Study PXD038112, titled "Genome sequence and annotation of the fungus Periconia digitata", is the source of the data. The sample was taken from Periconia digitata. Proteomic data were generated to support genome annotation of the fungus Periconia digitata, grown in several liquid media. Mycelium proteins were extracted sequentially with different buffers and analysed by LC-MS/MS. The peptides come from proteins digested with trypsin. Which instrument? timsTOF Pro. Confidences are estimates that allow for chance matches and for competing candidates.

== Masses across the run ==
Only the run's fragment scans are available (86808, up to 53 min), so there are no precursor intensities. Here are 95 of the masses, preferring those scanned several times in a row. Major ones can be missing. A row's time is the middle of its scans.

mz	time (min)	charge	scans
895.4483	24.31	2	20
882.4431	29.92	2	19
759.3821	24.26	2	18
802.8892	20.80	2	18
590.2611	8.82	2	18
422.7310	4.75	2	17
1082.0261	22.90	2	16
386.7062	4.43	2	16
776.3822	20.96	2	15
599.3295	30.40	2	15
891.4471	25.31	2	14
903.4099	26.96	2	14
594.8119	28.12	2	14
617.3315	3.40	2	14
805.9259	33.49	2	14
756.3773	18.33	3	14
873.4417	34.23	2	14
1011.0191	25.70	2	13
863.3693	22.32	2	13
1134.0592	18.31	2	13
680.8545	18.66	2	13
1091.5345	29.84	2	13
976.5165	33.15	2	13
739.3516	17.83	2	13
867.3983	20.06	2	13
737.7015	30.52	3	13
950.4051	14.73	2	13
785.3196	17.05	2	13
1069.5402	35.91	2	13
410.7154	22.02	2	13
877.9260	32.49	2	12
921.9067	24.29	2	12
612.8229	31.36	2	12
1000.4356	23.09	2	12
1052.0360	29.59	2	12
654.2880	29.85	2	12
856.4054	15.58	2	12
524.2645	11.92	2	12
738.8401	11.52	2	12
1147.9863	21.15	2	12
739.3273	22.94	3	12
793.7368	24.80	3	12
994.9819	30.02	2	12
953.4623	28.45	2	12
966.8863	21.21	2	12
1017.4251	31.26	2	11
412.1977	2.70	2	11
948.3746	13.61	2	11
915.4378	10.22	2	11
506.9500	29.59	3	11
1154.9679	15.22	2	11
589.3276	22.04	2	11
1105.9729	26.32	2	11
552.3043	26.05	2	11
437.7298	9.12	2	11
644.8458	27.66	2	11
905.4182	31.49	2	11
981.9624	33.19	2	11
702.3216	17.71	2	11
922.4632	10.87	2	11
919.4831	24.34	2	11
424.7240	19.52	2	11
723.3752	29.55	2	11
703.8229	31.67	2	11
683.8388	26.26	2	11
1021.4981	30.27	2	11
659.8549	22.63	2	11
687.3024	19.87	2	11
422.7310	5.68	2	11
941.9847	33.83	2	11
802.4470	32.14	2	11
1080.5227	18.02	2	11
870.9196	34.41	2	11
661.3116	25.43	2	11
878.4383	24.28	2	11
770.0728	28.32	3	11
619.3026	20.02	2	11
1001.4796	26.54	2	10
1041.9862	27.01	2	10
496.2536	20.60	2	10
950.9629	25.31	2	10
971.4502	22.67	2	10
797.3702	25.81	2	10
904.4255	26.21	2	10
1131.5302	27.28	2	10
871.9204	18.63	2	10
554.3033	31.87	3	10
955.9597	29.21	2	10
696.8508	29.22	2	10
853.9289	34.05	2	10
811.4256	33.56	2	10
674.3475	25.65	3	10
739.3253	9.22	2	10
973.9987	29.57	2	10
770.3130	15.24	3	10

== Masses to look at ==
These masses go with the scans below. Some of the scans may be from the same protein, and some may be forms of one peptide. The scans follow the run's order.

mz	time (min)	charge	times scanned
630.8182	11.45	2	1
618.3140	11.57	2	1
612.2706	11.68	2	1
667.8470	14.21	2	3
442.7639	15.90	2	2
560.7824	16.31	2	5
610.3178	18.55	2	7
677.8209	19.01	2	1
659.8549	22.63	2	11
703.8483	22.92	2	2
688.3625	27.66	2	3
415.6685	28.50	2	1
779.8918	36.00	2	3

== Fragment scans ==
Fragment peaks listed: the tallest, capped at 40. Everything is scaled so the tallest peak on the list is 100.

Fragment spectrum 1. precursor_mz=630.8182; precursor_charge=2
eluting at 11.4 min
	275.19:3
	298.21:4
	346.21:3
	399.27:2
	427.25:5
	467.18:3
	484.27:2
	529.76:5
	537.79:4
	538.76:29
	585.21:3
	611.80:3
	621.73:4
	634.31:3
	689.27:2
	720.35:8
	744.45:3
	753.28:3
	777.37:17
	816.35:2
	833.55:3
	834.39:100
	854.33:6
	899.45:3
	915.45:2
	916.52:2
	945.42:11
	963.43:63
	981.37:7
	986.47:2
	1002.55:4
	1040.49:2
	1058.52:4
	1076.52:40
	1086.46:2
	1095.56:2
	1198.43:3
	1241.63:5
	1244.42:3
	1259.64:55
What each peak is: y(3) = 346.21 | y(7) = 720.35 | y(8) = 777.37 | y(9) = 834.39 | y(10) = 963.43 | y(11) = 1076.52 | y(11)²⁺ = 538.76 | b(3) = 298.21 | b(4) = 427.25 | b(5) = 484.27 | b(10) = 915.45 | b(11) = 986.47 | y(10)-H2O = 945.42 | y(11)-H2O = 1058.52 | y(11)-H2O²⁺ = 529.76
Rank 1: AILEGGSSEAAQK
Match confidence: 99%

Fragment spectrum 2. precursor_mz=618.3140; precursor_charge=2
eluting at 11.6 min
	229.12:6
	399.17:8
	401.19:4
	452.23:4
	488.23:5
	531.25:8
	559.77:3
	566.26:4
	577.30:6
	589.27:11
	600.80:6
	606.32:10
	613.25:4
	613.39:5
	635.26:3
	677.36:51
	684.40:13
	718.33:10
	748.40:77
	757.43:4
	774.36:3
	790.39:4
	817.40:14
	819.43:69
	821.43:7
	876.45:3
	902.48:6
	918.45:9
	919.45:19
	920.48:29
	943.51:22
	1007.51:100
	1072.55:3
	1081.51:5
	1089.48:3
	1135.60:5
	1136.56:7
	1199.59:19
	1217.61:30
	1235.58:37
What each peak is: y(6) = 606.32 | y(7) = 677.36 | y(8) = 748.40 | y(9) = 819.43 | y(10) = 920.48 | y(11) = 1007.51 | y(12) = 1136.56 | b(2) = 229.12 | b(5) = 488.23 | y(8)-CH4SO = 684.40 | y(10)-H2O = 902.48 | y(10)-NH3²⁺ = 452.23 | y(11)-CH4SO = 943.51 | y(12)-CH4SO = 1072.55 | y(12)-H2O²⁺ = 559.77
Rank 1: VESTAAAM(ox)VAAAK
Match confidence: 99%

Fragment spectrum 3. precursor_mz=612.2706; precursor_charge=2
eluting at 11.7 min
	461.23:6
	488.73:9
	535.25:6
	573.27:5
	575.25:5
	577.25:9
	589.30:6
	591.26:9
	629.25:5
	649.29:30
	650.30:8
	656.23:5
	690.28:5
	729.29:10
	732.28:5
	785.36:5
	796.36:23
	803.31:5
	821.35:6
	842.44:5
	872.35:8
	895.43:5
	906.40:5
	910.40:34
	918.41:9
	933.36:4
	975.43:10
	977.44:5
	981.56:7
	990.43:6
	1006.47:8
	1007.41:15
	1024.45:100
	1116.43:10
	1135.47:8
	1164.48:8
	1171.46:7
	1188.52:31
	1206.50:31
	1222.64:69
What each peak is: y(5) = 535.25 | y(6) = 649.29 | y(7) = 796.36 | y(8) = 910.40 | y(9) = 1024.45 | b(5) = 575.25 | y(9)-NH3 = 1007.41 | y(10)-NH3 = 1135.47 | b(8)-NH3 = 872.35
Rank 1: AQNNFNEAMGK
Match confidence: 99%

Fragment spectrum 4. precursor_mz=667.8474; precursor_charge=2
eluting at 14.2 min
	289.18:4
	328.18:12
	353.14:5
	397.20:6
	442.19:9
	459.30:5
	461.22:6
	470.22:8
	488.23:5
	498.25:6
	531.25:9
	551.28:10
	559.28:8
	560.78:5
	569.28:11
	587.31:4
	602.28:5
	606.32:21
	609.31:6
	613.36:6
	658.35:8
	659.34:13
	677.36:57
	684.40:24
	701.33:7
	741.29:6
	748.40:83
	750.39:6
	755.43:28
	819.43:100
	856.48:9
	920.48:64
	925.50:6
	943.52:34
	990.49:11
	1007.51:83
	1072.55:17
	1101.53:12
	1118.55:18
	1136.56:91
Relative to scan 2, this peptide measures about 99.07 Da heavier. The peaks in common include scan 2's y(6), y(7), y(8), y(9), y(10), y(11) and y(12). Moved by the same mass: that scan's b(2) to 328.18 (b(3) here), b(5) to 587.31 (b(6) here).
What each peak is: y(3) = 289.18 | y(5) = 459.30 | y(6) = 606.32 | y(7) = 677.36 | y(8) = 748.40 | y(9) = 819.43 | y(10) = 920.48 | y(11) = 1007.51 | y(12) = 1136.56 | b(3) = 328.18 | b(6) = 587.31 | b(7) = 658.35 | y(7)-CH4SO = 613.36 | y(8)-CH4SO = 684.40 | y(9)-CH4SO = 755.43 | y(10)-CH4SO = 856.48 | y(11)-CH4SO = 943.52 | y(11)-NH3 = 990.49 | y(12)-CH4SO = 1072.55 | y(12)-H2O = 1118.55 | y(13)-H2O²⁺ = 609.31 | b(4)-H2O = 397.20 | b(5)-H2O = 498.25 | b(6)-H2O = 569.28 | precursor-NH3²⁺ = 659.34
Rank 1: VVESTAAAM(ox)VAAAK
Match confidence: 99%

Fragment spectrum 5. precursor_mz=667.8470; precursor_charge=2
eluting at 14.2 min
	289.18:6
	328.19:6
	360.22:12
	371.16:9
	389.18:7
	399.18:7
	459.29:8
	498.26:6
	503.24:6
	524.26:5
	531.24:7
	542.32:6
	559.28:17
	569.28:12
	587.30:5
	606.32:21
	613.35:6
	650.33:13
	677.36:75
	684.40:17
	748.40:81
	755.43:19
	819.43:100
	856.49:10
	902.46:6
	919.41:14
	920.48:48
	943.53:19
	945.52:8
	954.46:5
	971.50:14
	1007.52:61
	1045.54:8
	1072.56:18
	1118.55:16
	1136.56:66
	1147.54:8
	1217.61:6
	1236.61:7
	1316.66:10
The same precursor as scan 4 and at about the same time. Recurring here: that scan's y(5), y(6), y(7), y(8), y(9), y(10), y(11) and y(12).
What each peak is: y(3) = 289.18 | y(4) = 360.22 | y(5) = 459.29 | y(6) = 606.32 | y(7) = 677.36 | y(8) = 748.40 | y(9) = 819.43 | y(10) = 920.48 | y(11) = 1007.52 | y(12) = 1136.56 | b(6) = 587.30 | y(8)-CH4SO = 684.40 | y(9)-CH4SO = 755.43 | y(10)-H2O = 902.46 | y(12)-H2O = 1118.55 | y(13)-H2O = 1217.61 | b(6)-H2O = 569.28
Rank 1: VVESTAAAM(ox)VAAAK
Match confidence: 99%

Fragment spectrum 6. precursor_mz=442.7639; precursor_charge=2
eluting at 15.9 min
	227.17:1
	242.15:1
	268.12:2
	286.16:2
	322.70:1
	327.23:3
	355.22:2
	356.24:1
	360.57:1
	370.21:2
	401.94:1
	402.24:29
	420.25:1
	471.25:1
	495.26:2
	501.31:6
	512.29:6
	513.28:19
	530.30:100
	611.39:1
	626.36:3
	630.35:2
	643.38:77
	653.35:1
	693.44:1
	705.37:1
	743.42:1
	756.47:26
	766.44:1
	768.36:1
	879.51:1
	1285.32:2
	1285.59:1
What each peak is: y(4) = 402.24 | y(5) = 530.30 | y(6) = 643.38 | y(7) = 756.47 | y(5)-NH3 = 513.28 | y(6)-NH3 = 626.36
Rank 1: GALIQGVAR
Match confidence: 99%

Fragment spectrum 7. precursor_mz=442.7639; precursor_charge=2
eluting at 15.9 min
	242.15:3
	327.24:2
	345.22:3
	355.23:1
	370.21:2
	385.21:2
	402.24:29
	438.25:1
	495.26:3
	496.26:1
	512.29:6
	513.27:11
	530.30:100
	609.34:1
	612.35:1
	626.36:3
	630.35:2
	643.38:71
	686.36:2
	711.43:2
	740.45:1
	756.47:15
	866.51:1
The same precursor as scan 6 and at about the same time. Shared peaks include that scan's y(4), y(5), y(6) and y(7).
What each peak is: y(3) = 345.22 | y(4) = 402.24 | y(5) = 530.30 | y(6) = 643.38 | y(7) = 756.47 | b(3) = 242.15 | b(4) = 355.23 | y(4)-NH3 = 385.21 | y(5)-NH3 = 513.27
Rank 1: GALIQGVAR
Match confidence: 99%

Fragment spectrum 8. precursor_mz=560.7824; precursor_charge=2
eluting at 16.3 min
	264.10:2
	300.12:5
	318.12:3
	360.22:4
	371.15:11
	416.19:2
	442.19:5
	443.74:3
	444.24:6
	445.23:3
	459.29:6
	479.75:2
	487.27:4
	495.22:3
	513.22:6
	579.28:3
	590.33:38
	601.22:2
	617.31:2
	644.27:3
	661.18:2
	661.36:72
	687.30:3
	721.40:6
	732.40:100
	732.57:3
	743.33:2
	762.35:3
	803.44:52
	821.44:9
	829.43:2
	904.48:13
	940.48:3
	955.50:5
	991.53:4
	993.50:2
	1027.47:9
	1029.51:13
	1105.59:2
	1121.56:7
What each peak is: y(4) = 360.22 | y(5) = 459.29 | y(6) = 590.33 | y(7) = 661.36 | y(8) = 732.40 | y(9) = 803.44 | y(10) = 904.48 | y(11) = 991.53 | b(3) = 318.12 | y(10)-H2O²⁺ = 443.74 | y(10)-NH3²⁺ = 444.24 | b(3)-H2O = 300.12 | b(4)-H2O = 371.15 | b(5)-H2O = 442.19 | b(6)-H2O = 513.22 | b(7)-H2O = 644.27 | b(8)-H2O = 743.33
Rank 1: ESTAAAMVAAAK
Match confidence: 99%

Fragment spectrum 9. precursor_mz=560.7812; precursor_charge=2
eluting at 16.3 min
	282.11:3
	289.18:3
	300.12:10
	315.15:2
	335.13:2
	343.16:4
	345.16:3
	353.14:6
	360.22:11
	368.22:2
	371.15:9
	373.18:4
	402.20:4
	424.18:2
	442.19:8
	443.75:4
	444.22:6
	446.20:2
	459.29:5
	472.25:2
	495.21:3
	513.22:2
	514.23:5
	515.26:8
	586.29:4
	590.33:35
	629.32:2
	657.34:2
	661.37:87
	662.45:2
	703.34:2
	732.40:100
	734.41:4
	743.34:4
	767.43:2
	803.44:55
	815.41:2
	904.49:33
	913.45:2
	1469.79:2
The same precursor as scan 8 and at about the same time. Shared peaks include that scan's y(4), y(5), y(6), y(7), y(8), y(9) and y(10).
What each peak is: y(3) = 289.18 | y(4) = 360.22 | y(5) = 459.29 | y(6) = 590.33 | y(7) = 661.37 | y(8) = 732.40 | y(9) = 803.44 | y(10) = 904.49 | b(3)-H2O = 300.12 | b(4)-H2O = 371.15 | b(5)-H2O = 442.19 | b(6)-H2O = 513.22 | b(8)-H2O = 743.34
Rank 1: ESTAAAMVAAAK
Match confidence: 99%

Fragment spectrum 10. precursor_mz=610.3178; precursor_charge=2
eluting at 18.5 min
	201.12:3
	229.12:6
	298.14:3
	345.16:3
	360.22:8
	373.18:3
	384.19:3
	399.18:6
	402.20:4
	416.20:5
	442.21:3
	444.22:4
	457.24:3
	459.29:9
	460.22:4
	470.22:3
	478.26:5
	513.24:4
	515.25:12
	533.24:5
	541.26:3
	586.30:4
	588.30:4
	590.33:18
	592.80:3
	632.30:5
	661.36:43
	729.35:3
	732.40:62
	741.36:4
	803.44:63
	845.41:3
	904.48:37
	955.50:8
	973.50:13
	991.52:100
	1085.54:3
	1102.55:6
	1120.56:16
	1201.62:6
Against scan 2, the neutral mass is about 15.99 Da lighter. Recurring here: that scan's b(2). Shifted by that mass: that scan's y(6) to 590.33, y(7) to 661.36, y(8) to 732.40, y(9) to 803.44, y(10) to 904.48.
What each peak is: y(4) = 360.22 | y(5) = 459.29 | y(6) = 590.33 | y(7) = 661.36 | y(8) = 732.40 | y(9) = 803.44 | y(10) = 904.48 | y(11) = 991.52 | y(12) = 1120.56 | b(2) = 229.12 | y(11)-H2O = 973.50 | y(12)-H2O = 1102.55 | b(3)-H2O = 298.14 | b(4)-H2O = 399.18 | b(5)-H2O = 470.22 | b(6)-H2O = 541.26 | a(2) = 201.12 | int AAAM = 345.16 | int AAMV = 373.18
Rank 1: VESTAAAMVAAAK
Match confidence: 99%

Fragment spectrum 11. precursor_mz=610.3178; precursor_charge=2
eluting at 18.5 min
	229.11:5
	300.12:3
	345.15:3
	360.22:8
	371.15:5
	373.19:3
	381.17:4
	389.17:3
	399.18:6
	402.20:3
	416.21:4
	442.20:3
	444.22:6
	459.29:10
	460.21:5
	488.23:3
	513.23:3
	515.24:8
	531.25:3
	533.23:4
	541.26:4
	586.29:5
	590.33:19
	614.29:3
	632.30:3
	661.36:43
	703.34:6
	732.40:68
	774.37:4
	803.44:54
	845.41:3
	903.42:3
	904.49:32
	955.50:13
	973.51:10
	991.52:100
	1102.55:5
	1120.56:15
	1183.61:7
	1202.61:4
Same precursor as scan 10 and at about the same time. The peaks in common include that scan's y(5), y(6), y(7), y(8), y(9), y(10), y(11) and y(12).
What each peak is: y(4) = 360.22 | y(5) = 459.29 | y(6) = 590.33 | y(7) = 661.36 | y(8) = 732.40 | y(9) = 803.44 | y(10) = 904.49 | y(11) = 991.52 | y(12) = 1120.56 | b(2) = 229.11 | b(5) = 488.23 | y(11)-H2O = 973.51 | y(12)-H2O = 1102.55 | b(4)-H2O = 399.18 | b(6)-H2O = 541.26 | int AAAM = 345.15 | int AAMV = 373.19 | int ESTA = 389.17
Rank 1: VESTAAAMVAAAK
Match confidence: 99%

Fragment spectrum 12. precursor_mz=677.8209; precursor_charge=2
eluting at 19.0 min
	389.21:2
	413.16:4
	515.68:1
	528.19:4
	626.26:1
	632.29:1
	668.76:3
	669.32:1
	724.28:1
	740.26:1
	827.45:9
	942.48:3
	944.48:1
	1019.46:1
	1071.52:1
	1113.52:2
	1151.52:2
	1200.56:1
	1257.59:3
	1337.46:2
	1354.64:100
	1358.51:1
What each peak is: y(4) = 389.21 | y(8) = 827.45 | y(9) = 942.48 | y(10) = 1071.52 | y(11) = 1200.56 | y(12) = 1257.59 | b(4) = 413.16 | b(5) = 528.19 | b(7) = 740.26 | b(11) = 1151.52 | precursor-NH3²⁺ = 669.32 | precursor = 1354.64
Rank 1: PGEEDPDLINAGK
Match confidence: 99%

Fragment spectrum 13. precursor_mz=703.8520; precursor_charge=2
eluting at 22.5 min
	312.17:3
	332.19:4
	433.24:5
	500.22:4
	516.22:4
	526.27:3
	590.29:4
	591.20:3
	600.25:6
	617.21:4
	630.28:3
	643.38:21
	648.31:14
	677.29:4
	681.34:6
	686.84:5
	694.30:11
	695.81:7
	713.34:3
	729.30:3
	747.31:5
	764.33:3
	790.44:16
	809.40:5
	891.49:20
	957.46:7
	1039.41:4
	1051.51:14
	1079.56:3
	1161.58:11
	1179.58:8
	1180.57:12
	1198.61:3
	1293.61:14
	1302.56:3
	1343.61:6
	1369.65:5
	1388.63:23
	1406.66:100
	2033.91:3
What each peak is: y(3) = 332.19 | y(4) = 433.24 | y(6) = 643.38 | y(7) = 790.44 | y(8) = 891.49 | y(9) = 1051.51 | y(9)²⁺ = 526.27 | y(10) = 1179.58 | y(10)²⁺ = 590.29 | y(11) = 1293.61 | b(4) = 516.22 | b(6) = 764.33 | y(10)-H2O = 1161.58 | b(5)-NH3 = 600.25 | b(6)-NH3 = 747.31 | b(8)-NH3 = 957.46
Rank 1: LNQC(cam)TFPLTGQK
Match confidence: 99%

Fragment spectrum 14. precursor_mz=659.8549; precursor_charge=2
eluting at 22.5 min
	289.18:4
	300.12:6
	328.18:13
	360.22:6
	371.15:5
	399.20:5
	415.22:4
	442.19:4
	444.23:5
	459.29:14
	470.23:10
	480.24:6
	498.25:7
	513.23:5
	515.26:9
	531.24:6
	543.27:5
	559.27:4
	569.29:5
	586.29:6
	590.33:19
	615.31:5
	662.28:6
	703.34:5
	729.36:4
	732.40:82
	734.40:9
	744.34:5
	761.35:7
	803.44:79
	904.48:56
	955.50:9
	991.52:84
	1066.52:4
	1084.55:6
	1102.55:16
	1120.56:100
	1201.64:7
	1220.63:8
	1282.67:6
Relative to scan 5, this peptide measures about 15.98 Da lighter. Shared peaks include that scan's y(4) and y(5). Shifted by that mass: that scan's y(6) to 590.33, y(8) to 732.40, y(9) to 803.44, y(10) to 904.48, y(11) to 991.52.
What each peak is: y(4) = 360.22 | y(5) = 459.29 | y(6) = 590.33 | y(8) = 732.40 | y(9) = 803.44 | y(10) = 904.48 | y(11) = 991.52 | y(12) = 1120.56 | b(3) = 328.18 | b(4) = 415.22 | b(8) = 729.36 | y(12)-H2O = 1102.55 | b(5)-H2O = 498.25 | b(6)-H2O = 569.29
Rank 1: VVESTAAAMVAAAK
Match confidence: 99%

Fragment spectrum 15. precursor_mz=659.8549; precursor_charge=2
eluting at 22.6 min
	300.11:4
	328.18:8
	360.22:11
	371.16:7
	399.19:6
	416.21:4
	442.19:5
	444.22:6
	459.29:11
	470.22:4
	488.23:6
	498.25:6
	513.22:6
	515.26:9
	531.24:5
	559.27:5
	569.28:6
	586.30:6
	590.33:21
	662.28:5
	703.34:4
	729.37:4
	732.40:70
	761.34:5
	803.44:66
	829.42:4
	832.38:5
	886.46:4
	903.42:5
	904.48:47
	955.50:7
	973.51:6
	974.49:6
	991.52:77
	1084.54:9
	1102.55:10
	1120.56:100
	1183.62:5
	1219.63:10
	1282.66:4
Same precursor as scan 14 and at about the same time. Shared peaks include scan 14's y(4), y(5), y(6), y(8), y(9), y(10), y(11) and y(12).
What each peak is: y(4) = 360.22 | y(5) = 459.29 | y(6) = 590.33 | y(8) = 732.40 | y(9) = 803.44 | y(10) = 904.48 | y(11) = 991.52 | y(12) = 1120.56 | y(13) = 1219.63 | b(3) = 328.18 | b(8) = 729.37 | y(11)-H2O = 973.51 | y(11)-NH3 = 974.49 | y(12)-H2O = 1102.55 | b(5)-H2O = 498.25
Rank 1: VVESTAAAMVAAAK
Match confidence: 99%

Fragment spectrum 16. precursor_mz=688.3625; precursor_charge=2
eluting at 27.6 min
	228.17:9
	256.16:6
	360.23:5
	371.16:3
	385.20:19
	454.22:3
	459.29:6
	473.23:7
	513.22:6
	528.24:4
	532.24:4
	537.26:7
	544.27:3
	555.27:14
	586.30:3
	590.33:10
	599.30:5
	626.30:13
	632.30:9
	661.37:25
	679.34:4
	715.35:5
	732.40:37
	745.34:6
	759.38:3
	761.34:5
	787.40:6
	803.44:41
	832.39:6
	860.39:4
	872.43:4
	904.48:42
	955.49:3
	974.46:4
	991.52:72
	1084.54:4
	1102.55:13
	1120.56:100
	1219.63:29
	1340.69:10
Compared with scan 14, this peptide measures about 57.02 Da heavier. Recurring here: scan 14's y(4), y(5), y(6), y(8), y(9), y(10), y(11) and y(12). Shifted by that mass: scan 14's b(3) to 385.20 (b(4) here).
What each peak is: y(4) = 360.23 | y(5) = 459.29 | y(6) = 590.33 | y(7) = 661.37 | y(8) = 732.40 | y(9) = 803.44 | y(10) = 904.48 | y(11) = 991.52 | y(12) = 1120.56 | y(13) = 1219.63 | b(3) = 256.16 | b(4) = 385.20 | b(8) = 715.35 | y(12)-H2O = 1102.55 | b(5)-H2O = 454.22 | b(6)-H2O = 555.27 | b(7)-H2O = 626.30 | a(3) = 228.17
Rank 1: GVVESTAAAMVAAAK
Match confidence: 99%

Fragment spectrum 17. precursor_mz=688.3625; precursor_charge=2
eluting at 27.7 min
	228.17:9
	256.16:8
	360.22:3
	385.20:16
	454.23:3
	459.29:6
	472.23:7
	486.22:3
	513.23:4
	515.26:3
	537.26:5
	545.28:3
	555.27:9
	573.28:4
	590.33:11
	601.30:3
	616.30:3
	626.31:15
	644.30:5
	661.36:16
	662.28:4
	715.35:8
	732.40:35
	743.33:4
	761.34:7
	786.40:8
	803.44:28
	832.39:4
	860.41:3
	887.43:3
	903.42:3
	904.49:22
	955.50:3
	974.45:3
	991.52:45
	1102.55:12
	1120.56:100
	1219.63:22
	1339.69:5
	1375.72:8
The same precursor as scan 16 and at about the same time. Shared peaks include that scan's y(6), y(7), y(8), y(9), y(10), y(11), y(12) and y(13).
What each peak is: y(4) = 360.22 | y(5) = 459.29 | y(6) = 590.33 | y(7) = 661.36 | y(8) = 732.40 | y(9) = 803.44 | y(10) = 904.49 | y(11) = 991.52 | y(12) = 1120.56 | y(13) = 1219.63 | b(3) = 256.16 | b(4) = 385.20 | b(5) = 472.23 | b(6) = 573.28 | b(8) = 715.35 | b(9) = 786.40 | y(12)-H2O = 1102.55 | y(13)-H2O²⁺ = 601.30 | b(5)-H2O = 454.23 | b(6)-H2O = 555.27 | b(7)-H2O = 626.31 | a(3) = 228.17 | precursor = 1375.72
Rank 1: GVVESTAAAMVAAAK
Match confidence: 99%

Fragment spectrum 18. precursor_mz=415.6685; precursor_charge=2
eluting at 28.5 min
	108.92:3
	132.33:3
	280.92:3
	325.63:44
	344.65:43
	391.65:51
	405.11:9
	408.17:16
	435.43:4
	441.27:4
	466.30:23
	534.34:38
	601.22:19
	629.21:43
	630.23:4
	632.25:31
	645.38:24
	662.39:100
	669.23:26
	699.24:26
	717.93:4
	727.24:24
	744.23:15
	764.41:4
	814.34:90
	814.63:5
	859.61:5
What each peak is: nothing assigned
Rank 1: unknown

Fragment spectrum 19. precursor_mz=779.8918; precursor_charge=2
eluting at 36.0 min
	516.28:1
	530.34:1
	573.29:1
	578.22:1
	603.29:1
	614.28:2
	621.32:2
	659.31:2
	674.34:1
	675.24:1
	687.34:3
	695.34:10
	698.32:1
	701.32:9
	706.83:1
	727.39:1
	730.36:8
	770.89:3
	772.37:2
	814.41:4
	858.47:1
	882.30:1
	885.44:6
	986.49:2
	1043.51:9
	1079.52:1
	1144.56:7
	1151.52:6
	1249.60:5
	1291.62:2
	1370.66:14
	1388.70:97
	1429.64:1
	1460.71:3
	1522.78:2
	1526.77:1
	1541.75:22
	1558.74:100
What each peak is: nothing assigned
Rank 1: none found

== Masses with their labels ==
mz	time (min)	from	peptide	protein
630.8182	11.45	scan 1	AILEGGSSEAAQK	Succinyl-CoA:3-ketoacid-coenzyme A transferase (A0A9W4U9E2)
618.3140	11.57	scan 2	VESTAAAM(ox)VAAAK	ATP synthase subunit 9, mitochondrial (A0A9W4XD21)
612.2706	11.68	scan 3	AQNNFNEAMGK	Succinyl-CoA:3-ketoacid-coenzyme A transferase (A0A9W4U9E2)
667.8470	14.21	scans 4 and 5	VVESTAAAM(ox)VAAAK	ATP synthase subunit 9, mitochondrial (A0A9W4XD21)
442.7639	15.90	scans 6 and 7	GALIQGVAR	ATP synthase subunit 9, mitochondrial (A0A9W4XD21)
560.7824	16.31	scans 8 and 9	ESTAAAMVAAAK	ATP synthase subunit 9, mitochondrial (A0A9W4XD21)
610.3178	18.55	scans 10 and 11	VESTAAAMVAAAK	ATP synthase subunit 9, mitochondrial (A0A9W4XD21)
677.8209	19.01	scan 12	PGEEDPDLINAGK	Succinyl-CoA:3-ketoacid-coenzyme A transferase (A0A9W4U9E2)
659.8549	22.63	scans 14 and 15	VVESTAAAMVAAAK	ATP synthase subunit 9, mitochondrial (A0A9W4XD21)
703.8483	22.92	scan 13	LNQC(cam)TFPLTGQK	Succinyl-CoA:3-ketoacid-coenzyme A transferase (A0A9W4U9E2)
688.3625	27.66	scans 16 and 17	GVVESTAAAMVAAAK	ATP synthase subunit 9, mitochondrial (A0A9W4XD21)
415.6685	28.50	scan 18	no label	-
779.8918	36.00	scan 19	no label	-

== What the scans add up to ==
- Scans 1, 3, 12 and 13: 4 peptides of Succinyl-CoA:3-ketoacid-coenzyme A transferase (PDIGIT_LOCUS4508, A0A9W4U9E2). These scans cover residues 217-227, 284-296, 351-363 and 448-459 of its 512 residues.
- Scans 2, 4, 5, 6, 7, 8, 9, 10, 11, 14, 15, 16 and 17: 5 peptides of ATP synthase subunit 9, mitochondrial (PDIGIT_LOCUS383, A0A9W4XD21). These scans cover residues 67-81 and 104-112 of its 150 residues.